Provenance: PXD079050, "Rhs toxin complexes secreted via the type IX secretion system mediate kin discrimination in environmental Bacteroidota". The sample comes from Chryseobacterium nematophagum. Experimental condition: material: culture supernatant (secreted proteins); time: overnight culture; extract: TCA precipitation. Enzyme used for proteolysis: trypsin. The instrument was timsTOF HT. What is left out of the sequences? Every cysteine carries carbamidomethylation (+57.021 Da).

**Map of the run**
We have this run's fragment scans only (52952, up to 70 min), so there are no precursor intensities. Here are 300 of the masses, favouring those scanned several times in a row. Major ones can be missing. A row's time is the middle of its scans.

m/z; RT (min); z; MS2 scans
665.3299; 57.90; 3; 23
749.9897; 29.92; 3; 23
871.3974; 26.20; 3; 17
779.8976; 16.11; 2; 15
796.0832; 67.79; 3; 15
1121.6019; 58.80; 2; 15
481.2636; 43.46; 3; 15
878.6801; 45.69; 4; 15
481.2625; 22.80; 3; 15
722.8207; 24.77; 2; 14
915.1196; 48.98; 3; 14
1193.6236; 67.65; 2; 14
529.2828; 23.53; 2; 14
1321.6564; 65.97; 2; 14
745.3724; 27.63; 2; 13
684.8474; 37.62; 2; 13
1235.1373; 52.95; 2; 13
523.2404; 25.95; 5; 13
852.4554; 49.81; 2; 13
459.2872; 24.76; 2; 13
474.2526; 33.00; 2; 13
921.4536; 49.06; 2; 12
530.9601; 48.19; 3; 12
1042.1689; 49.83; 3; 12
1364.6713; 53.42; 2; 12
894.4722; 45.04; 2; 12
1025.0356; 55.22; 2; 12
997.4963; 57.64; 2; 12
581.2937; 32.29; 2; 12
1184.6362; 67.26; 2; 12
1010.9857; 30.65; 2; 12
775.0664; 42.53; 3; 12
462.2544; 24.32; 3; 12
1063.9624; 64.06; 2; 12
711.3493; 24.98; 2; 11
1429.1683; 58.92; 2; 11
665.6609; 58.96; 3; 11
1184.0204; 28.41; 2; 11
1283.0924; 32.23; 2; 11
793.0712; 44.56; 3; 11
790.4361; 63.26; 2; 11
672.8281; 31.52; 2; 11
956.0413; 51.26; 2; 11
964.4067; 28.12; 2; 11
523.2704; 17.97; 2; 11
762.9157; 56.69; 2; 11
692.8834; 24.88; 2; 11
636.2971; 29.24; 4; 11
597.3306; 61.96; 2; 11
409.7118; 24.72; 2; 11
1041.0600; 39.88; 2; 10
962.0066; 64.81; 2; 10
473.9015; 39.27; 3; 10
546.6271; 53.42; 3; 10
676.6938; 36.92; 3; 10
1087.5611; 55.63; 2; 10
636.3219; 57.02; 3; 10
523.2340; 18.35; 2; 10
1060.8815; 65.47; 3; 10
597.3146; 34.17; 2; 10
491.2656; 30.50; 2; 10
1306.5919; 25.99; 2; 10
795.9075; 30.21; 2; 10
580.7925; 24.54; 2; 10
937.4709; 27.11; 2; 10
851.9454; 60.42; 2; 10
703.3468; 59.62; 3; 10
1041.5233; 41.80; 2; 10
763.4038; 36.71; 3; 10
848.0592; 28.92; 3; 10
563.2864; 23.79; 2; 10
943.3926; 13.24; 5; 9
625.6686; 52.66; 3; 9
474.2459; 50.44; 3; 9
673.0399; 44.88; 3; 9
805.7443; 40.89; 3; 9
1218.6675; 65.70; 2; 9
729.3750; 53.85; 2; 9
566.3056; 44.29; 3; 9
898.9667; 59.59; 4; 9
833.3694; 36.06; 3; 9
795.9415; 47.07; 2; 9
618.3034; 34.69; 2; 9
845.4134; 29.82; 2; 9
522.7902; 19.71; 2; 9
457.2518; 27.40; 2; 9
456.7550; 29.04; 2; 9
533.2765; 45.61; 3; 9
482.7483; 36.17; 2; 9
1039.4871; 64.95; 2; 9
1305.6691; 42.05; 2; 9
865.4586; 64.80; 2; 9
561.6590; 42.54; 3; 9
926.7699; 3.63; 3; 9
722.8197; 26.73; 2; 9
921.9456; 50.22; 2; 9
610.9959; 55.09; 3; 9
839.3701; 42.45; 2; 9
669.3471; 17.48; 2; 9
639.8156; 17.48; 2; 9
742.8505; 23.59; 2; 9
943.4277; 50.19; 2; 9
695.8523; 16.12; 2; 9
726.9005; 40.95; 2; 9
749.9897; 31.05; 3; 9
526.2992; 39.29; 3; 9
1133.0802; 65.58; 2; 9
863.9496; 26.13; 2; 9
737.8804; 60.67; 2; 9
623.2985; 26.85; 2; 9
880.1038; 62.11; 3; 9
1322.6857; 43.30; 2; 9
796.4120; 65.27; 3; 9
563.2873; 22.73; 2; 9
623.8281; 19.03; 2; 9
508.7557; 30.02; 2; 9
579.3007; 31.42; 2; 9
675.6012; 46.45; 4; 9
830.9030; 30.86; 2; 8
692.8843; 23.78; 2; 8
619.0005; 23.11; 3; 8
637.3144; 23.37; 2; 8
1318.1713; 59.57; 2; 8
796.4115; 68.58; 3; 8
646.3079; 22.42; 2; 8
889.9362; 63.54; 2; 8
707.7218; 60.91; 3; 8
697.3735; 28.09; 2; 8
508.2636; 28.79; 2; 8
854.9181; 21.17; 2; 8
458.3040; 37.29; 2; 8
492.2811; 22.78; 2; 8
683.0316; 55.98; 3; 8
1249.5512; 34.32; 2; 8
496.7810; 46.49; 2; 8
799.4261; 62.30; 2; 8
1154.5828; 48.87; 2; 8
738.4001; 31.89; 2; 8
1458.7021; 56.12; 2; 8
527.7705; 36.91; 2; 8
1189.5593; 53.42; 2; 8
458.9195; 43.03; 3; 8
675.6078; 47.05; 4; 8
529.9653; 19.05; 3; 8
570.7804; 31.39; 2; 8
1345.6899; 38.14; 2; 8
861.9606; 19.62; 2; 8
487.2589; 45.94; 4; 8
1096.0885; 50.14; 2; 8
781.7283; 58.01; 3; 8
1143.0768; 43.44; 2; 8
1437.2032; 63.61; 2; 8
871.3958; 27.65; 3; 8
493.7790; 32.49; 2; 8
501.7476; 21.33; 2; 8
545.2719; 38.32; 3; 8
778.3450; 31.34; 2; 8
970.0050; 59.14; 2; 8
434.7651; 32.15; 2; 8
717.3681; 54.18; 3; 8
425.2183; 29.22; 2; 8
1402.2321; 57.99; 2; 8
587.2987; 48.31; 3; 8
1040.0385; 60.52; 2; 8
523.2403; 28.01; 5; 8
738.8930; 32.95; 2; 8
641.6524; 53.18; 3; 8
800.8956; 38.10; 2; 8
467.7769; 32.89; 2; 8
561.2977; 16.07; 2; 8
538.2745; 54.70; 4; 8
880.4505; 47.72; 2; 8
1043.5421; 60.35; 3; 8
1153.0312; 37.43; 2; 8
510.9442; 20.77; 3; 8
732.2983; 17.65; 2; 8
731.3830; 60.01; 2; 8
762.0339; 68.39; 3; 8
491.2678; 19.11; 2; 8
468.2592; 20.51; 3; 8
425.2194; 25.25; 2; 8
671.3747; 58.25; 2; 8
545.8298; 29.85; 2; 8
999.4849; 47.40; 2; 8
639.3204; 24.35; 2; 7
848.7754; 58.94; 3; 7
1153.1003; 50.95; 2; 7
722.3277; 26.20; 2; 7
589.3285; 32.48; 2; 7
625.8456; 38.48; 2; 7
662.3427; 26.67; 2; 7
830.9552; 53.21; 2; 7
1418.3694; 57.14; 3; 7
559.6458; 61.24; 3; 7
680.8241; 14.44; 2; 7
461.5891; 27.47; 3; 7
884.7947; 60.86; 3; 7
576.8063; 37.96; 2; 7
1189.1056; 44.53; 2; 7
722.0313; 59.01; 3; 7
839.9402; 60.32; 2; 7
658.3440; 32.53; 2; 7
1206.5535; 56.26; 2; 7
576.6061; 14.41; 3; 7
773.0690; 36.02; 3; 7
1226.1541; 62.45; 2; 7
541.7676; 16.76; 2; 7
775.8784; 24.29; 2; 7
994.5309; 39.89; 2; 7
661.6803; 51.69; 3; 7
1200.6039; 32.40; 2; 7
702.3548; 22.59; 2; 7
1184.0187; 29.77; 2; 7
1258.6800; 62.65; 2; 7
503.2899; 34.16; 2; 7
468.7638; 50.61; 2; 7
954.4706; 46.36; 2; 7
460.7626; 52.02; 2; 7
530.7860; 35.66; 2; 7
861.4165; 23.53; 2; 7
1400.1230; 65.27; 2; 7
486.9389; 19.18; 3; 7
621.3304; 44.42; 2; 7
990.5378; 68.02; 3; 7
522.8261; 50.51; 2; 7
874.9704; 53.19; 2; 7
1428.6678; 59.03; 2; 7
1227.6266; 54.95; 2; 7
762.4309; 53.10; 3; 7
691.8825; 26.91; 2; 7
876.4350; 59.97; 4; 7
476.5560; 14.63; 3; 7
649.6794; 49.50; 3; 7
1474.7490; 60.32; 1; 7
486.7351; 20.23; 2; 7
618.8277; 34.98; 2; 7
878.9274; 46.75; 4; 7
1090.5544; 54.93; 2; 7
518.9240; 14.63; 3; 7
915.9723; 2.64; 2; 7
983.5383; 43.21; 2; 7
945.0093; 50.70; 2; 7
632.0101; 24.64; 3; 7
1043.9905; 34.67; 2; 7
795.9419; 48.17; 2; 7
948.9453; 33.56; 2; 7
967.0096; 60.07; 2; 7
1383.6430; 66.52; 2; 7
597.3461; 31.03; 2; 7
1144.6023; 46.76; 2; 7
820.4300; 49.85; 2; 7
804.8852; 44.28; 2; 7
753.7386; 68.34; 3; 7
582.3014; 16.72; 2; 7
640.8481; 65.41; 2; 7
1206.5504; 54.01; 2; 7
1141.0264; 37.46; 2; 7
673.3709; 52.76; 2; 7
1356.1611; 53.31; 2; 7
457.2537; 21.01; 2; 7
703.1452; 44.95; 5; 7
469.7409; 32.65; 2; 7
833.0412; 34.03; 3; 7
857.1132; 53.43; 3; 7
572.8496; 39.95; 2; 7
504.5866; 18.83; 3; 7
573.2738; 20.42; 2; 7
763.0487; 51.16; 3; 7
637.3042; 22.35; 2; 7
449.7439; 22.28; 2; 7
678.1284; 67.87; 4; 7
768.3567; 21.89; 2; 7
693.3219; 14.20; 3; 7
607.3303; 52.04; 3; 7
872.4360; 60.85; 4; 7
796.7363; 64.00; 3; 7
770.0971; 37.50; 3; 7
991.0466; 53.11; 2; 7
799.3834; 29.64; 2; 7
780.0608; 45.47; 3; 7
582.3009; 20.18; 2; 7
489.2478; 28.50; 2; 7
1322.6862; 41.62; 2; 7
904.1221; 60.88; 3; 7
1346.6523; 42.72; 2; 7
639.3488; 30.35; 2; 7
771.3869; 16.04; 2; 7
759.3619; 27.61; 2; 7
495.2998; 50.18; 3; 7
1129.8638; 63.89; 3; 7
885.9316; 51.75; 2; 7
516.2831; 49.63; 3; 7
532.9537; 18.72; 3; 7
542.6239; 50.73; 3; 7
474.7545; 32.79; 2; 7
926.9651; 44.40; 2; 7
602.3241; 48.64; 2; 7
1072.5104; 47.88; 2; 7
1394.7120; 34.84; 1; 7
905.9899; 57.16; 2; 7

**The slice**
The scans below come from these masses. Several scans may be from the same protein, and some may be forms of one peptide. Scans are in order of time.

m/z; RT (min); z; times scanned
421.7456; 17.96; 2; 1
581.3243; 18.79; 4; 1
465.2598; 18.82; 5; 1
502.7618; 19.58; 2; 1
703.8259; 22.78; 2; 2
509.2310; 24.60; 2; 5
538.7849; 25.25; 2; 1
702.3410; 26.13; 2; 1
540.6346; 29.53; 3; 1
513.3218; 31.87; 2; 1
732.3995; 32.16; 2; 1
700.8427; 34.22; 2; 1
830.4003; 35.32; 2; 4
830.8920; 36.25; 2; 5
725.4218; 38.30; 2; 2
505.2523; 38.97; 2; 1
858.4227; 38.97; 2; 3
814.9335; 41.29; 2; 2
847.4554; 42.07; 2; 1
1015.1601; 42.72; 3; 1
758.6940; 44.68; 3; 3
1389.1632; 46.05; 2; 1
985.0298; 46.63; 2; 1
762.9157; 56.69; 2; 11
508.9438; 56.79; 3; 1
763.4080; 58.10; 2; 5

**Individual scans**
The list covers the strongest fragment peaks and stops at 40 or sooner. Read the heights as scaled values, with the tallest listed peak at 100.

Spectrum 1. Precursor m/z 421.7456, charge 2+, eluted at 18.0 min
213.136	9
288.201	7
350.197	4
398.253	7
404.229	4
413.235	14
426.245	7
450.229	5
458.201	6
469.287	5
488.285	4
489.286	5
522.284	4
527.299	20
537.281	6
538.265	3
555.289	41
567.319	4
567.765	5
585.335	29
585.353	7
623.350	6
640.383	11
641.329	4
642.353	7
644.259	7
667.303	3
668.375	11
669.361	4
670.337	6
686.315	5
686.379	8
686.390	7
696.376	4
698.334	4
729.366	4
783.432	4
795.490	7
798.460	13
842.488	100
What each peak is: 842.488 [precursor]; 555.289 [b5]; 585.335 [y5]; 413.235 [precursor-NH3++]; 668.375 [b6]; 686.379 [y6]; 398.253 [a4]; 288.201 [y2]; 426.245 [b4]; 537.281 [b5-H2O]; 567.319 [y5-H2O]; 669.361 [y6-NH3]; 488.285 [y4]; 538.265 [b5-NH3]
Best hit: RTPAELR
Chance of being right: 99%
Runners-up: none
Protein: PASTA domain-containing protein (D1632_05105, A0A3M7LE94)

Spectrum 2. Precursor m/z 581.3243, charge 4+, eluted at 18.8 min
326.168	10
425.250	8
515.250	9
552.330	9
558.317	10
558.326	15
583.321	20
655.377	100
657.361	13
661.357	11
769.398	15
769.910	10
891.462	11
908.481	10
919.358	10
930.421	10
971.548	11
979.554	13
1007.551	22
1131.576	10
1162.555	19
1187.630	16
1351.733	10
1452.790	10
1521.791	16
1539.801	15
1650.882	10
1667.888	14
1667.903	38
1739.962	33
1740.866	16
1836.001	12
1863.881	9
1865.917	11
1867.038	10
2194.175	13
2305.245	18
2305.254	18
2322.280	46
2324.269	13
What each peak is: 655.377 [y7]; 2322.280 [precursor]; 1667.903 [b15]; 1739.962 [y17]; 1007.551 [b9]; 583.321 [b5]; 1521.791 [b14-H2O]; 1187.630 [y12]; 558.326 [y6]; 1539.801 [b14]; 979.554 [a9]; 2194.175 [y21]; 1836.001 [b17]; 971.548 [y10]; 891.462 [b8-NH3]; 908.481 [b8]; 1351.733 [b12]; 1650.882 [b15-NH3]; 1452.790 [b13]
Best hit: KDNPKPEVVKSETSKPAATAPK
Chance of being right: 99%
Runners-up: none
Protein: PASTA domain-containing protein (D1632_05105, A0A3M7LE94)

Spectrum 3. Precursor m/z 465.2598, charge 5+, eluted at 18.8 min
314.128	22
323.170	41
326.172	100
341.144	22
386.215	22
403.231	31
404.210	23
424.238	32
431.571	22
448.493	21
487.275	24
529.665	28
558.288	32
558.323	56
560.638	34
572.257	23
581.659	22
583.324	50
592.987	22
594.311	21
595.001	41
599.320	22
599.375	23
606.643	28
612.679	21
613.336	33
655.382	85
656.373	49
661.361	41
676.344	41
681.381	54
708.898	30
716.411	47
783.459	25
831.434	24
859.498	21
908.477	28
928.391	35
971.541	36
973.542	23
Same neutral mass as scan 2, at another charge and at about the same time. Shared peaks include scan 2's b5, b8, y6, y7 and y10.
What each peak is: 326.172 [internal PEV]; 655.382 [y7]; 558.323 [y6]; 583.324 [b5]; 971.541 [y10]; 908.477 [b8]; 783.459 [y8]; 341.144 [b3-NH3]; 594.311 [y12++]; 612.679 [b17+++]
Best hit: KDNPKPEVVKSETSKPAATAPK
Chance of being right: 90%
Runners-up: none
Protein: PASTA domain-containing protein (D1632_05105, A0A3M7LE94)

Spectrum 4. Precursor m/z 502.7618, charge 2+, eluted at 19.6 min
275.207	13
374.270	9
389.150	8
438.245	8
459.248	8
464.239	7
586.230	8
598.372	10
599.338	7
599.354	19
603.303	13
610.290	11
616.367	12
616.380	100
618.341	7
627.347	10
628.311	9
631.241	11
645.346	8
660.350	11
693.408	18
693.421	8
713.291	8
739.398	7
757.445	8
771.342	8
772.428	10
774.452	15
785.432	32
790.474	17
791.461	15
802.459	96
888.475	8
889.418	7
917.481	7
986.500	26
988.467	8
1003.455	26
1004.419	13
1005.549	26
What each peak is: 616.380 [y6]; 802.459 [y7]; 785.432 [y7-NH3]; 599.354 [y6-NH3]; 275.207 [y2]; 631.241 [b6]; 374.270 [y3]; 713.291 [b7-NH3]; 459.248 [y8++]; 389.150 [b3]; 917.481 [y8]
Best hit: SDWNGAVKK
Chance of being right: 98%
Runners-up: none
Protein: TlpA family protein disulfide reductase (D1632_10460, A0A3M7LE22)

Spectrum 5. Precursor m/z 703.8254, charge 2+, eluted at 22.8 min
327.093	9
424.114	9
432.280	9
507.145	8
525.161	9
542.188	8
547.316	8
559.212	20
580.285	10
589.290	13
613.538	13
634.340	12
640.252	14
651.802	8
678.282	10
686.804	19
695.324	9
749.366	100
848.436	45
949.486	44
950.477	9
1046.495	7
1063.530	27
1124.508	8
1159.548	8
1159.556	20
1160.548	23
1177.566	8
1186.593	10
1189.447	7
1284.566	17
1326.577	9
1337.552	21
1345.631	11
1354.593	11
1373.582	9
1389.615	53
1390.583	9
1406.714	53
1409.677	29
What each peak is: 749.366 [y7]; 848.436 [y8]; 949.486 [y9]; 1063.530 [y10]; 1160.548 [y11-NH3]; 559.212 [b5]; 1159.556 [y11-H2O]; 589.290 [y11++]; 634.340 [y6]; 580.285 [y11-H2O++]; 327.093 [b3-NH3]; 432.280 [y4]; 542.188 [b5-NH3]; 1177.566 [y11]; 547.316 [y5]; 1046.495 [y10-NH3]
Best hit: DNNNTVDSDTIAK
Chance of being right: 99%
Runners-up: none
Protein: DUF1735 domain-containing protein (D1632_04395, A0A3M7LEB5)

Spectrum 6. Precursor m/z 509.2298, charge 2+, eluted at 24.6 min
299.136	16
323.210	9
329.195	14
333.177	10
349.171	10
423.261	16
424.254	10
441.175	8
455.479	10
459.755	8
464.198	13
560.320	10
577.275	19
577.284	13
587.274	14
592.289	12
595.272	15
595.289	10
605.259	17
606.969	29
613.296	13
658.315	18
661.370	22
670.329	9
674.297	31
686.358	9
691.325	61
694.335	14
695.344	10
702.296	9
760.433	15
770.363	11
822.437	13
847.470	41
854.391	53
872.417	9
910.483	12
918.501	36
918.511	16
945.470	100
What each peak is: 691.325 [y6]; 854.391 [y7]; 674.297 [y6-NH3]; 299.136 [a2]; 464.198 [y4]; 577.284 [y5]; 349.171 [y3]; 441.175 [b3]
Best hit: YYNLDDSK
Chance of being right: 99%
Runners-up: none
Protein: DUF1735 domain-containing protein (D1632_04395, A0A3M7LEB5)

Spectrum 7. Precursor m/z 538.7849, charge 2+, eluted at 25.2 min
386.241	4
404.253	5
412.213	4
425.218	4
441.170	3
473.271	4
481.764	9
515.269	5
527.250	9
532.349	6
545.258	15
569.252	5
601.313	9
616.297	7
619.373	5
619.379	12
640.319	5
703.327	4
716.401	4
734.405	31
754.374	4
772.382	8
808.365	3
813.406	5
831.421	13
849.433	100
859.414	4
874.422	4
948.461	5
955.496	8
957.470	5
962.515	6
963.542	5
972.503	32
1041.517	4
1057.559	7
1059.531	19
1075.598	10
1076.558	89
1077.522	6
What each peak is: 849.433 [y8]; 1076.558 [precursor]; 734.405 [y7]; 831.421 [y8-H2O]; 619.379 [y6]; 481.764 [y9++]; 772.382 [b7]; 532.349 [y5]; 962.515 [y9]; 404.253 [y4]; 425.218 [y8++]; 754.374 [b7-H2O]; 716.401 [y7-H2O]; 386.241 [y4-H2O]; 441.170 [b4-NH3]
Best hit: NLDDSKVASK
Chance of being right: 99%
Runners-up: none
Protein: DUF1735 domain-containing protein (D1632_04395, A0A3M7LEB5)

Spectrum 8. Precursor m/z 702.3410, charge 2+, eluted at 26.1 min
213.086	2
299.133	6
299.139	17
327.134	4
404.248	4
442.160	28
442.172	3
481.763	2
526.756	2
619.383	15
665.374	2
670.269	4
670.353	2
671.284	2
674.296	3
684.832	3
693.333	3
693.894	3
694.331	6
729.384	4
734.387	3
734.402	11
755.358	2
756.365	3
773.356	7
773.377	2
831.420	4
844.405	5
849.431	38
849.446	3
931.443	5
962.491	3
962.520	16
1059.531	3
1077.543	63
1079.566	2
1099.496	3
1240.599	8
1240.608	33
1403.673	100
Against scan 7, this peptide measures about 327.11 Da heavier. Recurring here: that scan's y4, y6, y7, y8, y9 and y9++. Moved by the same mass: that scan's b7 to 1099.496 (b9 here).
What each peak is: 1403.673 [precursor]; 1077.543 [y10]; 849.431 [y8]; 1240.608 [y11]; 442.160 [b3]; 299.139 [a2]; 962.520 [y9]; 619.383 [y6]; 734.402 [y7]; 404.248 [y4]; 670.269 [b5]; 831.420 [y8-H2O]; 327.134 [b2]; 693.333 [precursor-H2O++]; 1099.496 [b9]; 1059.531 [y10-H2O]; 481.763 [y9++]
Best hit: YYN[Deamidated]LDDSKVASK
Chance of being right: 99%
Runners-up: none
Protein: DUF1735 domain-containing protein (D1632_04395, A0A3M7LEB5)

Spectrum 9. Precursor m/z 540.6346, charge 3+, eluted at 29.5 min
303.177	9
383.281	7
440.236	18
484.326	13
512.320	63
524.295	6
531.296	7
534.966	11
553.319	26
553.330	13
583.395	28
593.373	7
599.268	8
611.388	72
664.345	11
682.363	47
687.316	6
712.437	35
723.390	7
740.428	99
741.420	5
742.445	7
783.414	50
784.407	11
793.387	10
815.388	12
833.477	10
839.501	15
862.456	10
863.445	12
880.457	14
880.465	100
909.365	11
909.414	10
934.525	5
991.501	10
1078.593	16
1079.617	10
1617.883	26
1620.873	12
What each peak is: 880.465 [y7]; 740.428 [b6]; 611.388 [b5]; 512.320 [b4]; 783.414 [y6]; 682.363 [y5]; 712.437 [a6]; 583.395 [a5]; 553.319 [y4]; 440.236 [y3]; 484.326 [a4]; 863.445 [y7-NH3]; 664.345 [y5-H2O]; 991.501 [y8-H2O]; 862.456 [y7-H2O]; 303.177 [y2]; 383.281 [b3]; 593.373 [b5-H2O]; 723.390 [b12++]
Best hit: RILEVEPTELHQR
Chance of being right: 99%
Runners-up: none
Protein: Fructose-1,6-bisphosphatase class 1 (fbp, A0A3M7TEX9)

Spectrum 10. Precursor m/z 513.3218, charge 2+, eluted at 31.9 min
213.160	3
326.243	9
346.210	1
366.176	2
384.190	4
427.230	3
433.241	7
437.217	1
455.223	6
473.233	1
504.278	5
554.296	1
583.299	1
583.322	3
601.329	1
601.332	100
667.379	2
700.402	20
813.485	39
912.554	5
What each peak is: 813.485 [y8]; 700.402 [y7]; 326.243 [b3]; 433.241 [y4]; 455.223 [internal PASQA]; 504.278 [y5]; 912.554 [y9]; 384.190 [internal PASQ]; 583.322 [y6-H2O]; 213.160 [b2]; 346.210 [y3]; 601.329 [y6]
Best hit: IVLVPASQAK
Chance of being right: 99%
Runners-up: none
Protein: DUF1735 domain-containing protein (D1632_04395, A0A3M7LEB5)

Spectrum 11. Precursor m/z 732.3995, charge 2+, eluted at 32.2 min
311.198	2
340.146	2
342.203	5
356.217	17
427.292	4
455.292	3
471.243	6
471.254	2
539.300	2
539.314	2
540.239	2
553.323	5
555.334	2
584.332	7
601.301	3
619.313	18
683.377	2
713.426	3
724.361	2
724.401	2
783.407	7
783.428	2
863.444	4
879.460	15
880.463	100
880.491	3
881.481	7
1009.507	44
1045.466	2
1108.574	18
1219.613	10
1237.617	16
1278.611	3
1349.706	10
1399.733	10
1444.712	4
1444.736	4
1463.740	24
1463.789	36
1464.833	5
Relative to scan 9, this peptide measures about 156.10 Da lighter. Shared peaks include scan 9's y4, y6 and y7. Moved by the same mass: that scan's b4 to 356.217 (b3 here), b5 to 455.292 (b4 here), b6 to 584.332 (b5 here).
What each peak is: 880.463 [y7]; 1009.507 [y8]; 1463.789 [precursor]; 1108.574 [y9]; 619.313 [y10++]; 356.217 [b3]; 1237.617 [y10]; 1219.613 [y10-H2O]; 584.332 [b5]; 783.407 [y6]; 471.243 [internal LEVE]; 342.203 [internal LEV]; 553.323 [y4]; 427.292 [a4]; 863.444 [y7-NH3]; 455.292 [b4]
Best hit: ILEVEPTELHQR
Chance of being right: 99%
Runners-up: none
Protein: Fructose-1,6-bisphosphatase class 1 (fbp, A0A3M7TEX9)

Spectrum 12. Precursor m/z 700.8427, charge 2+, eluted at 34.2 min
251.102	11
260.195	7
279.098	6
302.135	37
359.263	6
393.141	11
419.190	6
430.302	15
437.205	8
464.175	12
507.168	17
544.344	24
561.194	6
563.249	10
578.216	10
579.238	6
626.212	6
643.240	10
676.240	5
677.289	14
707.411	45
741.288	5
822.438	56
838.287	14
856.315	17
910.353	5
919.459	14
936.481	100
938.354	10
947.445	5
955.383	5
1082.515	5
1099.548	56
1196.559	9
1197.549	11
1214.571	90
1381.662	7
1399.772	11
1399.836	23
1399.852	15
What each peak is: 936.481 [y8]; 1214.571 [y10]; 822.438 [y7]; 1099.548 [y9]; 707.411 [y6]; 302.135 [b3]; 544.344 [y5]; 430.302 [y4]; 919.459 [y8-NH3]; 464.175 [internal DYNA]; 251.102 [internal DY-CO]; 393.141 [internal DYN]; 1197.549 [y10-NH3]; 1196.559 [y10-H2O]; 260.195 [y2]; 279.098 [internal DY]; 579.238 [b5]; 359.263 [y3]; 1082.515 [y9-NH3]
Best hit: SVDYNDYNAVIK
Chance of being right: 99%
Runners-up: none
Protein: DUF1735 domain-containing protein (D1632_04395, A0A3M7LEB5)

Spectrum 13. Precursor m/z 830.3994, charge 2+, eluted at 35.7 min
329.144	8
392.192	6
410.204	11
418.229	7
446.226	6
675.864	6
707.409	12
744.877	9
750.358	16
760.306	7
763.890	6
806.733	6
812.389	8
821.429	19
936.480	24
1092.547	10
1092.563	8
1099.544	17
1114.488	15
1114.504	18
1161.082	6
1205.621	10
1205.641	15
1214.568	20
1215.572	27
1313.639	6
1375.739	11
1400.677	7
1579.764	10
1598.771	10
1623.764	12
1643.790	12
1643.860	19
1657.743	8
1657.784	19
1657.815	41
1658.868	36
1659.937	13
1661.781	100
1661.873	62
Against scan 12, the neutral mass is about 259.11 Da heavier. The peaks in common include that scan's y6, y8, y9 and y10.
What each peak is: 1215.572 [y10 isotope]; 936.480 [y8]; 1214.568 [y10]; 1099.544 [y9]; 707.409 [y6]; 329.144 [b4-H2O]; 418.229 [a5]; 1400.677 [y12]; 1313.639 [y11]; 446.226 [b5]
Best hit: GTTSVDYNDYNAVIK
Chance of being right: 90%
Runners-up: none
Protein: DUF1735 domain-containing protein (D1632_04395, A0A3M7LEB5)

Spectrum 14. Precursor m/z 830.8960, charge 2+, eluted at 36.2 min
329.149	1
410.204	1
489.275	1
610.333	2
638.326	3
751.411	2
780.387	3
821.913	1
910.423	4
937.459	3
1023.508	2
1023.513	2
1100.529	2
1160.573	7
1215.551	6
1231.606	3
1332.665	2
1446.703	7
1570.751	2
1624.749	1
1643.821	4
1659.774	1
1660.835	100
What each peak is: 1215.551 [y10]; 937.459 [y8]; 1100.529 [y9]; 329.149 [b4-H2O]
Best hit: GTTSVDYN[Deamidated]DYNAVIK
Chance of being right: 30%
Runners-up: GTTSVDYNDYN[Deamidated]AVIK (confidence 25%); none of these (confidence 45%)
Protein: DUF1735 domain-containing protein (D1632_04395, A0A3M7LEB5), if the peptide is right

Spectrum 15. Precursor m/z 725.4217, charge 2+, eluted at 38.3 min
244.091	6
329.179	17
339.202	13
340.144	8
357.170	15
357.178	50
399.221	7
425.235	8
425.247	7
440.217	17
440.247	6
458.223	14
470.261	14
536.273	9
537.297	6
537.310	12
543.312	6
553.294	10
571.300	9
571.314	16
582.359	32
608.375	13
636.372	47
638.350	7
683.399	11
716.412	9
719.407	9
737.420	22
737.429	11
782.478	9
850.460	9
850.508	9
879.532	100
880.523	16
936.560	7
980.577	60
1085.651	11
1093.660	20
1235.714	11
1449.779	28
What each peak is: 879.532 [y9]; 980.577 [y10]; 357.178 [b3]; 582.359 [y6]; 1093.660 [y11]; 329.179 [a3]; 571.314 [b5]; 470.261 [b4]; 458.223 [internal NELT]; 339.202 [internal PAAV]; 683.399 [y7]; 553.294 [b5-H2O]; 716.412 [precursor-H2O++]; 782.478 [y8]; 850.460 [b8-H2O]; 340.144 [b3-NH3]; 399.221 [internal TPVT]; 543.312 [a5]; 244.091 [internal NE]
Best hit: INELTPVTPAAVPK
Chance of being right: 90%
Runners-up: none
Protein: PASTA domain-containing protein (D1632_05105, A0A3M7LE94)

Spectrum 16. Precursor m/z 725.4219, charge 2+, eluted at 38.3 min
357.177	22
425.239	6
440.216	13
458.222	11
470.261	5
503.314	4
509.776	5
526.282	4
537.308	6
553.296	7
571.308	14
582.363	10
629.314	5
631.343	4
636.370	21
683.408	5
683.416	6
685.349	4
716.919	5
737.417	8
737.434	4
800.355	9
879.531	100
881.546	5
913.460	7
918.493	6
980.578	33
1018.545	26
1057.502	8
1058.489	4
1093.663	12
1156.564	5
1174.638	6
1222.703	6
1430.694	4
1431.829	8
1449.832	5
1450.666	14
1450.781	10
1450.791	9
The same precursor as scan 15 and at about the same time. Shared peaks include scan 15's b3, b4, b5, y6, y7, y9, y10 and y11.
What each peak is: 879.531 [y9]; 980.578 [y10]; 357.177 [b3]; 571.308 [b5]; 1093.663 [y11]; 458.222 [internal NELT]; 582.363 [y6]; 553.296 [b5-H2O]; 537.308 [internal PVTPAA]; 1222.703 [y12]; 470.261 [b4]; 1449.832 [precursor]; 683.408 [y7]
Best hit: INELTPVTPAAVPK
Chance of being right: 90%
Runners-up: none
Protein: PASTA domain-containing protein (D1632_05105, A0A3M7LE94)

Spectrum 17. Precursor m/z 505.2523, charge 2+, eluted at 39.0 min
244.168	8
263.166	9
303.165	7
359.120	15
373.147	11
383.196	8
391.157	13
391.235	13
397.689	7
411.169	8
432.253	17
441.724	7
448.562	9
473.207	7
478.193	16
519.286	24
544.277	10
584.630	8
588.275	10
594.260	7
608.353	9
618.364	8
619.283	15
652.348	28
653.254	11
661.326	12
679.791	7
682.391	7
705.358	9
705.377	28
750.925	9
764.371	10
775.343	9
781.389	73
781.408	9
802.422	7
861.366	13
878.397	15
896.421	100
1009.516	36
What each peak is: 896.421 [y7]; 781.389 [y6]; 652.348 [y5]; 359.120 [internal DEN]; 619.283 [b5]; 878.397 [y7-H2O]; 391.235 [y3]; 764.371 [y6-NH3]; 244.168 [y2]
Best hit: LDENFFPK
Chance of being right: 99%
Runners-up: none
Protein: TlpA family protein disulfide reductase (D1632_10460, A0A3M7LE22)

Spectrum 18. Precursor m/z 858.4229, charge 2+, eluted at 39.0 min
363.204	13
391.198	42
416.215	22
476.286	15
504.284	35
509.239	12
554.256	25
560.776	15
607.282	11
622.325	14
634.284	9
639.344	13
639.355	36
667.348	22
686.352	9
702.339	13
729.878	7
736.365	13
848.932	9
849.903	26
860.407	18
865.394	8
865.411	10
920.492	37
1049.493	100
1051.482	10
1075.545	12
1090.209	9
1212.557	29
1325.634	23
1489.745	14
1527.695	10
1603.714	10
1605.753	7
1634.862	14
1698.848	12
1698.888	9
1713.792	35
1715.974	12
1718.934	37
What each peak is: 1049.493 [y10]; 391.198 [b4]; 639.355 [a6]; 504.284 [b5]; 1212.557 [y11]; 849.903 [precursor-NH3++]; 1325.634 [y12]; 667.348 [b6]; 416.215 [y4]; 476.286 [a5]; 702.339 [y7]; 363.204 [a4]; 865.411 [y8]; 634.284 [internal PSYSQA]
Best hit: GGIYIYPSYSQAPN[Deamidated]GK
Chance of being right: 85%
Runners-up: none of these (confidence 15%)
Protein: Fructose-1,6-bisphosphatase class 1 (fbp, A0A3M7TEX9)

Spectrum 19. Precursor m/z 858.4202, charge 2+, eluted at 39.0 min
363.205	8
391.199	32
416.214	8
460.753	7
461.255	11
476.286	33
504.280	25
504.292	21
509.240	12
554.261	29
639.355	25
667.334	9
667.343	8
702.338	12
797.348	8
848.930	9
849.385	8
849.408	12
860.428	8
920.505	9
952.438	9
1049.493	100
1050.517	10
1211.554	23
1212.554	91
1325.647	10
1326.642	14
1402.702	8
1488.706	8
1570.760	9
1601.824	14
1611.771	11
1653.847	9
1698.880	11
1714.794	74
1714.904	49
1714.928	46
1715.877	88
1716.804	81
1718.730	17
The same precursor as scan 18 and at about the same time. The peaks in common include that scan's b4, b5, b6, y4, y7, y10, y11 and y12.
What each peak is: 1049.493 [y10]; 1212.554 [y11]; 476.286 [a5]; 391.199 [b4]; 504.280 [b5]; 639.355 [a6]; 1326.642 [y12 isotope]; 849.408 [precursor-H2O++]; 702.338 [y7]; 1325.647 [y12]; 952.438 [y9]; 1488.706 [y13]; 363.205 [a4]; 416.214 [y4]; 667.343 [b6]
Best hit: GGIYIYPSYSQAPN[Deamidated]GK
Chance of being right: 85%
Runners-up: none of these (confidence 15%)
Protein: Fructose-1,6-bisphosphatase class 1 (fbp, A0A3M7TEX9)

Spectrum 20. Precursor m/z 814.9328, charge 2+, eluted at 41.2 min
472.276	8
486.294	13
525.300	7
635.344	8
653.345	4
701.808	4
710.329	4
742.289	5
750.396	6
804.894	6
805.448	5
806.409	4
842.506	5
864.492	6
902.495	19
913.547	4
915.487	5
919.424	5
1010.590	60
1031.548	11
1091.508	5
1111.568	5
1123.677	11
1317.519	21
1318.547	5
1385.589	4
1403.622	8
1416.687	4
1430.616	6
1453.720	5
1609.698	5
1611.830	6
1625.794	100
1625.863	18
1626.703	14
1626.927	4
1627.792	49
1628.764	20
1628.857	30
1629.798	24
What each peak is: 1628.857 [precursor]; 902.495 [y8]; 1031.548 [y9]; 472.276 [y4]; 635.344 [y5]; 805.448 [y7]; 806.409 [precursor-NH3++]; 710.329 [b7-NH3]; 1416.687 [y13]
Best hit: LVGDNVEPGIYPIDK
Chance of being right: 90%
Runners-up: none
Protein: Translation initiation factor IF-3 (infC, A0A3M7LF13)
Probably mixed in: GYFDQMGQKM[Oxidation]DIPADKIPELK, 3+, precursor 814.07. Ions: 486.294 [y4]; 742.289 [b6]; 1010.590 [y9]; 1123.677 [y10]; 1317.519 [b11]; 1430.616 [b12]

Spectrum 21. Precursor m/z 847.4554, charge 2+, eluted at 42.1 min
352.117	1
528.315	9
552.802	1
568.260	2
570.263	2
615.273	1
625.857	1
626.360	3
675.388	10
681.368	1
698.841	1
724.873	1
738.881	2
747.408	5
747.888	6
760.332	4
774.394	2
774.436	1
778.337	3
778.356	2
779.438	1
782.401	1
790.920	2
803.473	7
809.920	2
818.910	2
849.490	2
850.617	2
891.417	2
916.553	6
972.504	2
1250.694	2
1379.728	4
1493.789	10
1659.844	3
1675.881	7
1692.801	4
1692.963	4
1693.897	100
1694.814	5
What each peak is: 1693.897 [precursor]; 675.388 [y6]; 1493.789 [y13]; 528.315 [y5]; 803.473 [y7]; 916.553 [y8]; 760.332 [b7-H2O]; 1379.728 [y12]; 778.337 [b7]; 891.417 [b8]; 1250.694 [y11]; 774.394 [b14++]; 738.881 [y13-NH3++]; 724.873 [b13++]; 615.273 [b6]; 625.857 [y11++]; 681.368 [y12-H2O++]
Best hit: SINEGNYIKFPQGVK
Chance of being right: 99%
Runners-up: none
Protein: Fructose-1,6-bisphosphatase class 1 (fbp, A0A3M7TEX9)

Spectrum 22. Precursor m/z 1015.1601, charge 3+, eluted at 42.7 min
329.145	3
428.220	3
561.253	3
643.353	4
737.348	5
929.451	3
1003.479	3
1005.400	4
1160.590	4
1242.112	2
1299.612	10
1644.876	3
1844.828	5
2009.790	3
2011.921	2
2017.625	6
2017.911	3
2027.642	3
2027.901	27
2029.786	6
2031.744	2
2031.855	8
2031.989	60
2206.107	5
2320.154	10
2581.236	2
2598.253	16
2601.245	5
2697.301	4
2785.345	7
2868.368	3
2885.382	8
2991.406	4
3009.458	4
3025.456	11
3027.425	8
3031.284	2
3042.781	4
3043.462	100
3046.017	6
Relative to scan 13, the neutral mass is about 1383.67 Da heavier. Moved by the same mass: scan 13's y8 to 2320.154 (y20 here), y10 to 2598.253 (y22 here), y11 to 2697.301 (y23 here).
What each peak is: 3043.462 [precursor]; 2598.253 [y22]; 2320.154 [y20]; 1299.612 [y22++]; 2885.382 [y25]; 2206.107 [y19]; 2697.301 [y23]; 1160.590 [y20++]; 2868.368 [y25-NH3]; 329.145 [b4-H2O]; 428.220 [b5-H2O]; 561.253 [b6]; 1242.112 [y21++]; 2581.236 [y22-NH3]
Best hit: GTTSVDYNDYNAVIKYYNLDDSKVASK
Chance of being right: 60%
Runners-up: none of these (confidence 40%)
Protein: DUF1735 domain-containing protein (D1632_04395, A0A3M7LEB5), if the peptide is right

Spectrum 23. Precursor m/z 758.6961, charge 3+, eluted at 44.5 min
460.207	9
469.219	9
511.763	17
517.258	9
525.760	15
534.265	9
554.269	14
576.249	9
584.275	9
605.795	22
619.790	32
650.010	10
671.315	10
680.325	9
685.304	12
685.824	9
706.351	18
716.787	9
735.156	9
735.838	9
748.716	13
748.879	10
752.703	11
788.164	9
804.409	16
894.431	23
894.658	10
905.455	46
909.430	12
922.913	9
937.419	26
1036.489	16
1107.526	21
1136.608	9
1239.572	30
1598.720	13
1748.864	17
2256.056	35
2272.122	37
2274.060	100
What each peak is: 2274.060 [precursor]; 905.455 [y8]; 619.790 [b11++]; 937.419 [b8]; 1107.526 [b10]; 804.409 [y7]; 1036.489 [y9]; 525.760 [b9++]; 554.269 [b10++]; 685.304 [b12++]; 909.430 [a8]; 752.703 [precursor-H2O+++]; 469.219 [b8++]; 584.275 [y10++]; 460.207 [b8-H2O++]; 735.838 [b13++]
Best hit: KGDKTDEYLGMMTEDVLNSK
Chance of being right: 90%
Runners-up: none
Protein: TlpA family protein disulfide reductase (D1632_10460, A0A3M7LE22)

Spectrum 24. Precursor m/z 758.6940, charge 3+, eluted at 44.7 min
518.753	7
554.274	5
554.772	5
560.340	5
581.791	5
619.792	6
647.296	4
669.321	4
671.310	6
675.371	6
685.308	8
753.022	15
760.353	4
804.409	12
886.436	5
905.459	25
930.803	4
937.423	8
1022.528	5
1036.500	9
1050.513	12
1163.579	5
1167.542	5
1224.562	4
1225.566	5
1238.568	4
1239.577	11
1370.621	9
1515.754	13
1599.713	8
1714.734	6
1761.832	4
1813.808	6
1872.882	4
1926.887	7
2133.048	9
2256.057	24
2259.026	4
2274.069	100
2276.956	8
Same precursor as scan 23 and at about the same time. Recurring here: scan 23's b8, b10++, b11++, b12++, y7, y8 and y9.
What each peak is: 2274.069 [precursor]; 905.459 [y8]; 753.022 [precursor-NH3+++]; 1050.513 [b9]; 804.409 [y7]; 1036.500 [y9]; 685.308 [b12++]; 1599.713 [b14]; 937.423 [b8]; 1926.887 [b17]; 518.753 [y9++]; 619.792 [b11++]; 675.371 [y6]; 1813.808 [b16]; 1714.734 [b15]; 554.772 [b10++ isotope]; 1167.542 [y10]; 554.274 [b10++]; 560.340 [y5]; 1225.566 [y11 isotope]; 1238.568 [b11]; 1224.562 [y11]; 669.321 [y12++]
Best hit: KGDKTDEYLGMMTEDVLNSK
Chance of being right: 99%
Runners-up: none
Protein: TlpA family protein disulfide reductase (D1632_10460, A0A3M7LE22)

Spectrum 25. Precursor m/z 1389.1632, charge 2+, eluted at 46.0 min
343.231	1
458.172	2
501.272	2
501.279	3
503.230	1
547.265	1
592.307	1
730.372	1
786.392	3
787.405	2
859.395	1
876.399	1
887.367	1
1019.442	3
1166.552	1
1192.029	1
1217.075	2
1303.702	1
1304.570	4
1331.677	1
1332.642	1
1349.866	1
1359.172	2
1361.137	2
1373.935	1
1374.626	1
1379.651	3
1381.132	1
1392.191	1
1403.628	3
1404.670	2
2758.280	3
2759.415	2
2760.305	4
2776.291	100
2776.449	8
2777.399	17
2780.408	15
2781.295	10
What each peak is: none
Best hit: unidentified

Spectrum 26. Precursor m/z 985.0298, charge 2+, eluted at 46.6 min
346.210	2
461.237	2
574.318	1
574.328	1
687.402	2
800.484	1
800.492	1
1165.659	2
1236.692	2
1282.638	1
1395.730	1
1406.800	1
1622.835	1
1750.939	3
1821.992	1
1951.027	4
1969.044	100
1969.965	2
What each peak is: 1969.044 [precursor]; 1750.939 [y16]; 687.402 [y6]; 346.210 [y3]; 1236.692 [y11]; 1165.659 [y10]; 461.237 [y4]; 574.318 [y5]; 800.484 [y7]; 1406.800 [y13]; 1395.730 [b13]; 1282.638 [b12]; 1821.992 [y17]; 574.328 [y10-H2O++]
Best hit: FAQESGLADHIILLDAQK
Chance of being right: 99%
Runners-up: none
Protein: TlpA family protein disulfide reductase (D1632_10460, A0A3M7LE22)

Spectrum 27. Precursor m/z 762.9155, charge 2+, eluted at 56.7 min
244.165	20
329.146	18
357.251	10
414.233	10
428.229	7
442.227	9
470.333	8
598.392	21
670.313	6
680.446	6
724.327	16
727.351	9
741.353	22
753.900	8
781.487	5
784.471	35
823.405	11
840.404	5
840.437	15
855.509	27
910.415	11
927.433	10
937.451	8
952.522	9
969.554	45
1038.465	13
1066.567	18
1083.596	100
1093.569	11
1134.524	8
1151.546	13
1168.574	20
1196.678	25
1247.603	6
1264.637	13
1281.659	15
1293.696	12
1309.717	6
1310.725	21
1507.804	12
What each peak is: 1083.596 [y9]; 969.554 [y8]; 784.471 [y6]; 855.509 [y7]; 1196.678 [y10]; 741.353 [b7]; 1310.725 [y11]; 598.392 [y5]; 244.165 [y2]; 1168.574 [b10]; 1066.567 [y9-NH3]; 329.146 [b3]; 724.327 [b7-NH3]; 1281.659 [b11]; 1151.546 [b10-NH3]; 1038.465 [b9-NH3]; 1264.637 [b11-NH3]; 1293.696 [y11-NH3]; 910.415 [b8-NH3]; 927.433 [b8]; 357.251 [y3]; 414.233 [a4]; 952.522 [y8-NH3]; 442.227 [b4]; 470.333 [y4]; 753.900 [precursor-H2O++]; 428.229 [internal WQL]; 670.313 [b6]
Best hit: DVNLNNAWQLIPK
Chance of being right: 99%
Runners-up: none
Protein: DUF1735 domain-containing protein (D1632_04395, A0A3M7LEB5)

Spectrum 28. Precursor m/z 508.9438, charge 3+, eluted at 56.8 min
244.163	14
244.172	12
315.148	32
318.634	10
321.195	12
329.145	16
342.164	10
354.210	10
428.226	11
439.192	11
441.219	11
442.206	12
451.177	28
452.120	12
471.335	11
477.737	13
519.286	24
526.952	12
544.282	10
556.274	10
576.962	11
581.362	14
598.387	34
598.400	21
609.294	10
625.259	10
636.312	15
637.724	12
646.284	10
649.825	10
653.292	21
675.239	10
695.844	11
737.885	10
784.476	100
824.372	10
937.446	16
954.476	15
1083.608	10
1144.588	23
The same neutral mass as scan 27, at another charge and at about the same time. The peaks in common include scan 27's b3, y2, y5, y6 and y9.
What each peak is: 784.476 [y6]; 598.387 [y5]; 653.292 [b6-NH3]; 329.145 [b3]; 244.163 [y2]; 581.362 [y5-NH3]; 428.226 [internal WQL]; 1083.608 [y9]; 556.274 [b5]
Best hit: DVNLNNAWQLIPK
Chance of being right: 99%
Runners-up: none
Protein: DUF1735 domain-containing protein (D1632_04395, A0A3M7LEB5)

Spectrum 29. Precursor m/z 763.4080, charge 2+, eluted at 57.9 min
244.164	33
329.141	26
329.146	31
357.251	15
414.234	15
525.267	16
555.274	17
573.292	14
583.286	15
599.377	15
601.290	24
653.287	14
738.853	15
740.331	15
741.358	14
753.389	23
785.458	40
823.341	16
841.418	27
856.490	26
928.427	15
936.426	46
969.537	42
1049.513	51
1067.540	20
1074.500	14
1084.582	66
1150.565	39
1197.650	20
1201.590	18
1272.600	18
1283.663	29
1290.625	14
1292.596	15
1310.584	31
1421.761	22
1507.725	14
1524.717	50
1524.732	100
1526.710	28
Compared with scan 27, the neutral mass is about 0.99 Da heavier. Recurring here: scan 27's b3, b7, y2 and y3. Shifted by that mass: scan 27's y5 to 599.377, y6 to 785.458, y7 to 856.490, y9 to 1084.582.
What each peak is: 1084.582 [y9]; 785.458 [y6]; 244.164 [y2]; 329.146 [b3]; 856.490 [y7]; 599.377 [y5]; 357.251 [y3]; 653.287 [b6-NH3]; 741.358 [b7]
Best hit: DVNLNNAWQ[Deamidated]LIPK
Chance of being right: 98%
Runners-up: none
Protein: DUF1735 domain-containing protein (D1632_04395, A0A3M7LEB5)

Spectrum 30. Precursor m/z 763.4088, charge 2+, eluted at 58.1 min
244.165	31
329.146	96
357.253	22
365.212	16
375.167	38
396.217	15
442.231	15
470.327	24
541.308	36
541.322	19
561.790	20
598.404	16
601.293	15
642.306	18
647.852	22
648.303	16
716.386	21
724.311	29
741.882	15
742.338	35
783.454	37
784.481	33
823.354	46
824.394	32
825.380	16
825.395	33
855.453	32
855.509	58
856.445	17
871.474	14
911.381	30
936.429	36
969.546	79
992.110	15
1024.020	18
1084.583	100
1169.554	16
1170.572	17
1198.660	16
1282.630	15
Same precursor as scan 29 and at about the same time. A modification may sit on another residue here, which would move the fragments between the two sites. The peaks in common include scan 29's b3, y2, y3 and y9.
What each peak is: 1084.583 [y9]; 329.146 [b3]; 969.546 [y8]; 855.509 [y7]; 742.338 [b7]; 784.481 [y6]; 244.165 [y2]; 911.381 [b8-NH3]; 470.327 [y4]; 357.253 [y3]; 647.852 [y11-NH3++]; 598.404 [y5]; 1169.554 [b10]; 442.231 [b4]; 1282.630 [b11]
Best hit: DVNLN[Deamidated]NAWQLIPK
Chance of being right: 95%
Runners-up: none
Protein: DUF1735 domain-containing protein (D1632_04395, A0A3M7LEB5)

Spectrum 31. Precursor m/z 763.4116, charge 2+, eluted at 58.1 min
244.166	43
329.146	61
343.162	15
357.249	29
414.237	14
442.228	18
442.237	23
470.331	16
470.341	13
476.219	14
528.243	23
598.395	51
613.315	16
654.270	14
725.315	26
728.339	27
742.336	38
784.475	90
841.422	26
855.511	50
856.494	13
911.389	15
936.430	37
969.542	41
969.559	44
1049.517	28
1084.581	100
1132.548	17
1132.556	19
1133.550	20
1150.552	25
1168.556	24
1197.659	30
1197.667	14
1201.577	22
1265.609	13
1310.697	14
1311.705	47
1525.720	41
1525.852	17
The same precursor as scan 30 and at about the same time. Shared peaks include scan 30's y2, y3, y4, y5, y6, y7, y8 and y9.
What each peak is: 1084.581 [y9]; 784.475 [y6]; 329.146 [b3]; 598.395 [y5]; 855.511 [y7]; 1311.705 [y11]; 969.559 [y8]; 244.166 [y2]; 742.336 [b7]; 1197.659 [y10]; 357.249 [y3]; 725.315 [b7-NH3]; 442.228 [b4]; 470.331 [y4]; 911.389 [b8-NH3]; 343.162 [internal NLN[Deamidated]]; 414.237 [a4]; 654.270 [b6-NH3]; 1265.609 [b11-NH3]
Best hit: DVNLN[Deamidated]NAWQLIPK
Chance of being right: 98%
Runners-up: none
Protein: DUF1735 domain-containing protein (D1632_04395, A0A3M7LEB5)

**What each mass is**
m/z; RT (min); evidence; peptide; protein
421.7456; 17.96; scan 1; RTPAELR; PASTA domain-containing protein (A0A3M7LE94)
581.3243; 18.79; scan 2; KDNPKPEVVKSETSKPAATAPK; PASTA domain-containing protein (A0A3M7LE94)
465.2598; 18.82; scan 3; KDNPKPEVVKSETSKPAATAPK; PASTA domain-containing protein (A0A3M7LE94)
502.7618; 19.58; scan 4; SDWNGAVKK; TlpA family protein disulfide reductase (A0A3M7LE22)
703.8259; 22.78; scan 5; DNNNTVDSDTIAK; DUF1735 domain-containing protein (A0A3M7LEB5)
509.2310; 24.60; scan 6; YYNLDDSK; DUF1735 domain-containing protein (A0A3M7LEB5)
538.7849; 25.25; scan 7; NLDDSKVASK; DUF1735 domain-containing protein (A0A3M7LEB5)
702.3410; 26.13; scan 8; YYN[Deamidated]LDDSKVASK; DUF1735 domain-containing protein (A0A3M7LEB5)
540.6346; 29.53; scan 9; RILEVEPTELHQR; fbp
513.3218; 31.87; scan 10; IVLVPASQAK; DUF1735 domain-containing protein (A0A3M7LEB5)
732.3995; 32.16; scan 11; ILEVEPTELHQR; fbp
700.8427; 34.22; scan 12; SVDYNDYNAVIK; DUF1735 domain-containing protein (A0A3M7LEB5)
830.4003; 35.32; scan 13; GTTSVDYNDYNAVIK; DUF1735 domain-containing protein (A0A3M7LEB5)
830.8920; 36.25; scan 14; GTTSVDYN[Deamidated]DYNAVIK (only a guess); DUF1735 domain-containing protein (A0A3M7LEB5), if the peptide is right
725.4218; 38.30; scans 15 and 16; INELTPVTPAAVPK; PASTA domain-containing protein (A0A3M7LE94)
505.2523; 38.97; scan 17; LDENFFPK; TlpA family protein disulfide reductase (A0A3M7LE22)
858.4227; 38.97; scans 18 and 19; GGIYIYPSYSQAPN[Deamidated]GK; fbp
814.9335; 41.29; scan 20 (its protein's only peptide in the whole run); LVGDNVEPGIYPIDK; infC (rests on one peptide)
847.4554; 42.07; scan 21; SINEGNYIKFPQGVK; fbp
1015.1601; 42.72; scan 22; GTTSVDYNDYNAVIKYYNLDDSKVASK (uncertain); DUF1735 domain-containing protein (A0A3M7LEB5), if the peptide is right
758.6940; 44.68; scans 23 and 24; KGDKTDEYLGMMTEDVLNSK; TlpA family protein disulfide reductase (A0A3M7LE22)
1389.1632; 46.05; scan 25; unknown; -
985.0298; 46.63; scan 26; FAQESGLADHIILLDAQK; TlpA family protein disulfide reductase (A0A3M7LE22)
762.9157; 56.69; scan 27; DVNLNNAWQLIPK; DUF1735 domain-containing protein (A0A3M7LEB5)
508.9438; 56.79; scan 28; DVNLNNAWQLIPK; DUF1735 domain-containing protein (A0A3M7LEB5)
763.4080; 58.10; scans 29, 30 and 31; DVNLN[Deamidated]NAWQLIPK; DUF1735 domain-containing protein (A0A3M7LEB5)

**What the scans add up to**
- Scans 1, 2, 3, 15 and 16: 3 peptides of PASTA domain-containing protein (D1632_05105, A0A3M7LE94). These scans cover residues 247-253 and 287-322 of its 358 residues.
- Scans 4, 17, 23, 24 and 26: 4 peptides of TlpA family protein disulfide reductase (D1632_10460, A0A3M7LE22). These scans cover residues 110-144 and 161-180 of its 186 residues.
- Scans 5, 6, 7, 8, 10, 12, 13, 27, 28, 29, 30 and 31: 8 peptides of DUF1735 domain-containing protein (D1632_04395, A0A3M7LEB5). These scans cover residues 24-36, 70-82 and 132-168 of its 171 residues. Scans 14 and 22 may belong here too.
- Scans 9, 11, 18, 19 and 21: 4 peptides of Fructose-1,6-bisphosphatase class 1 (fbp, A0A3M7TEX9). These scans cover residues 212-226, 260-275 and 302-314 of its 338 residues.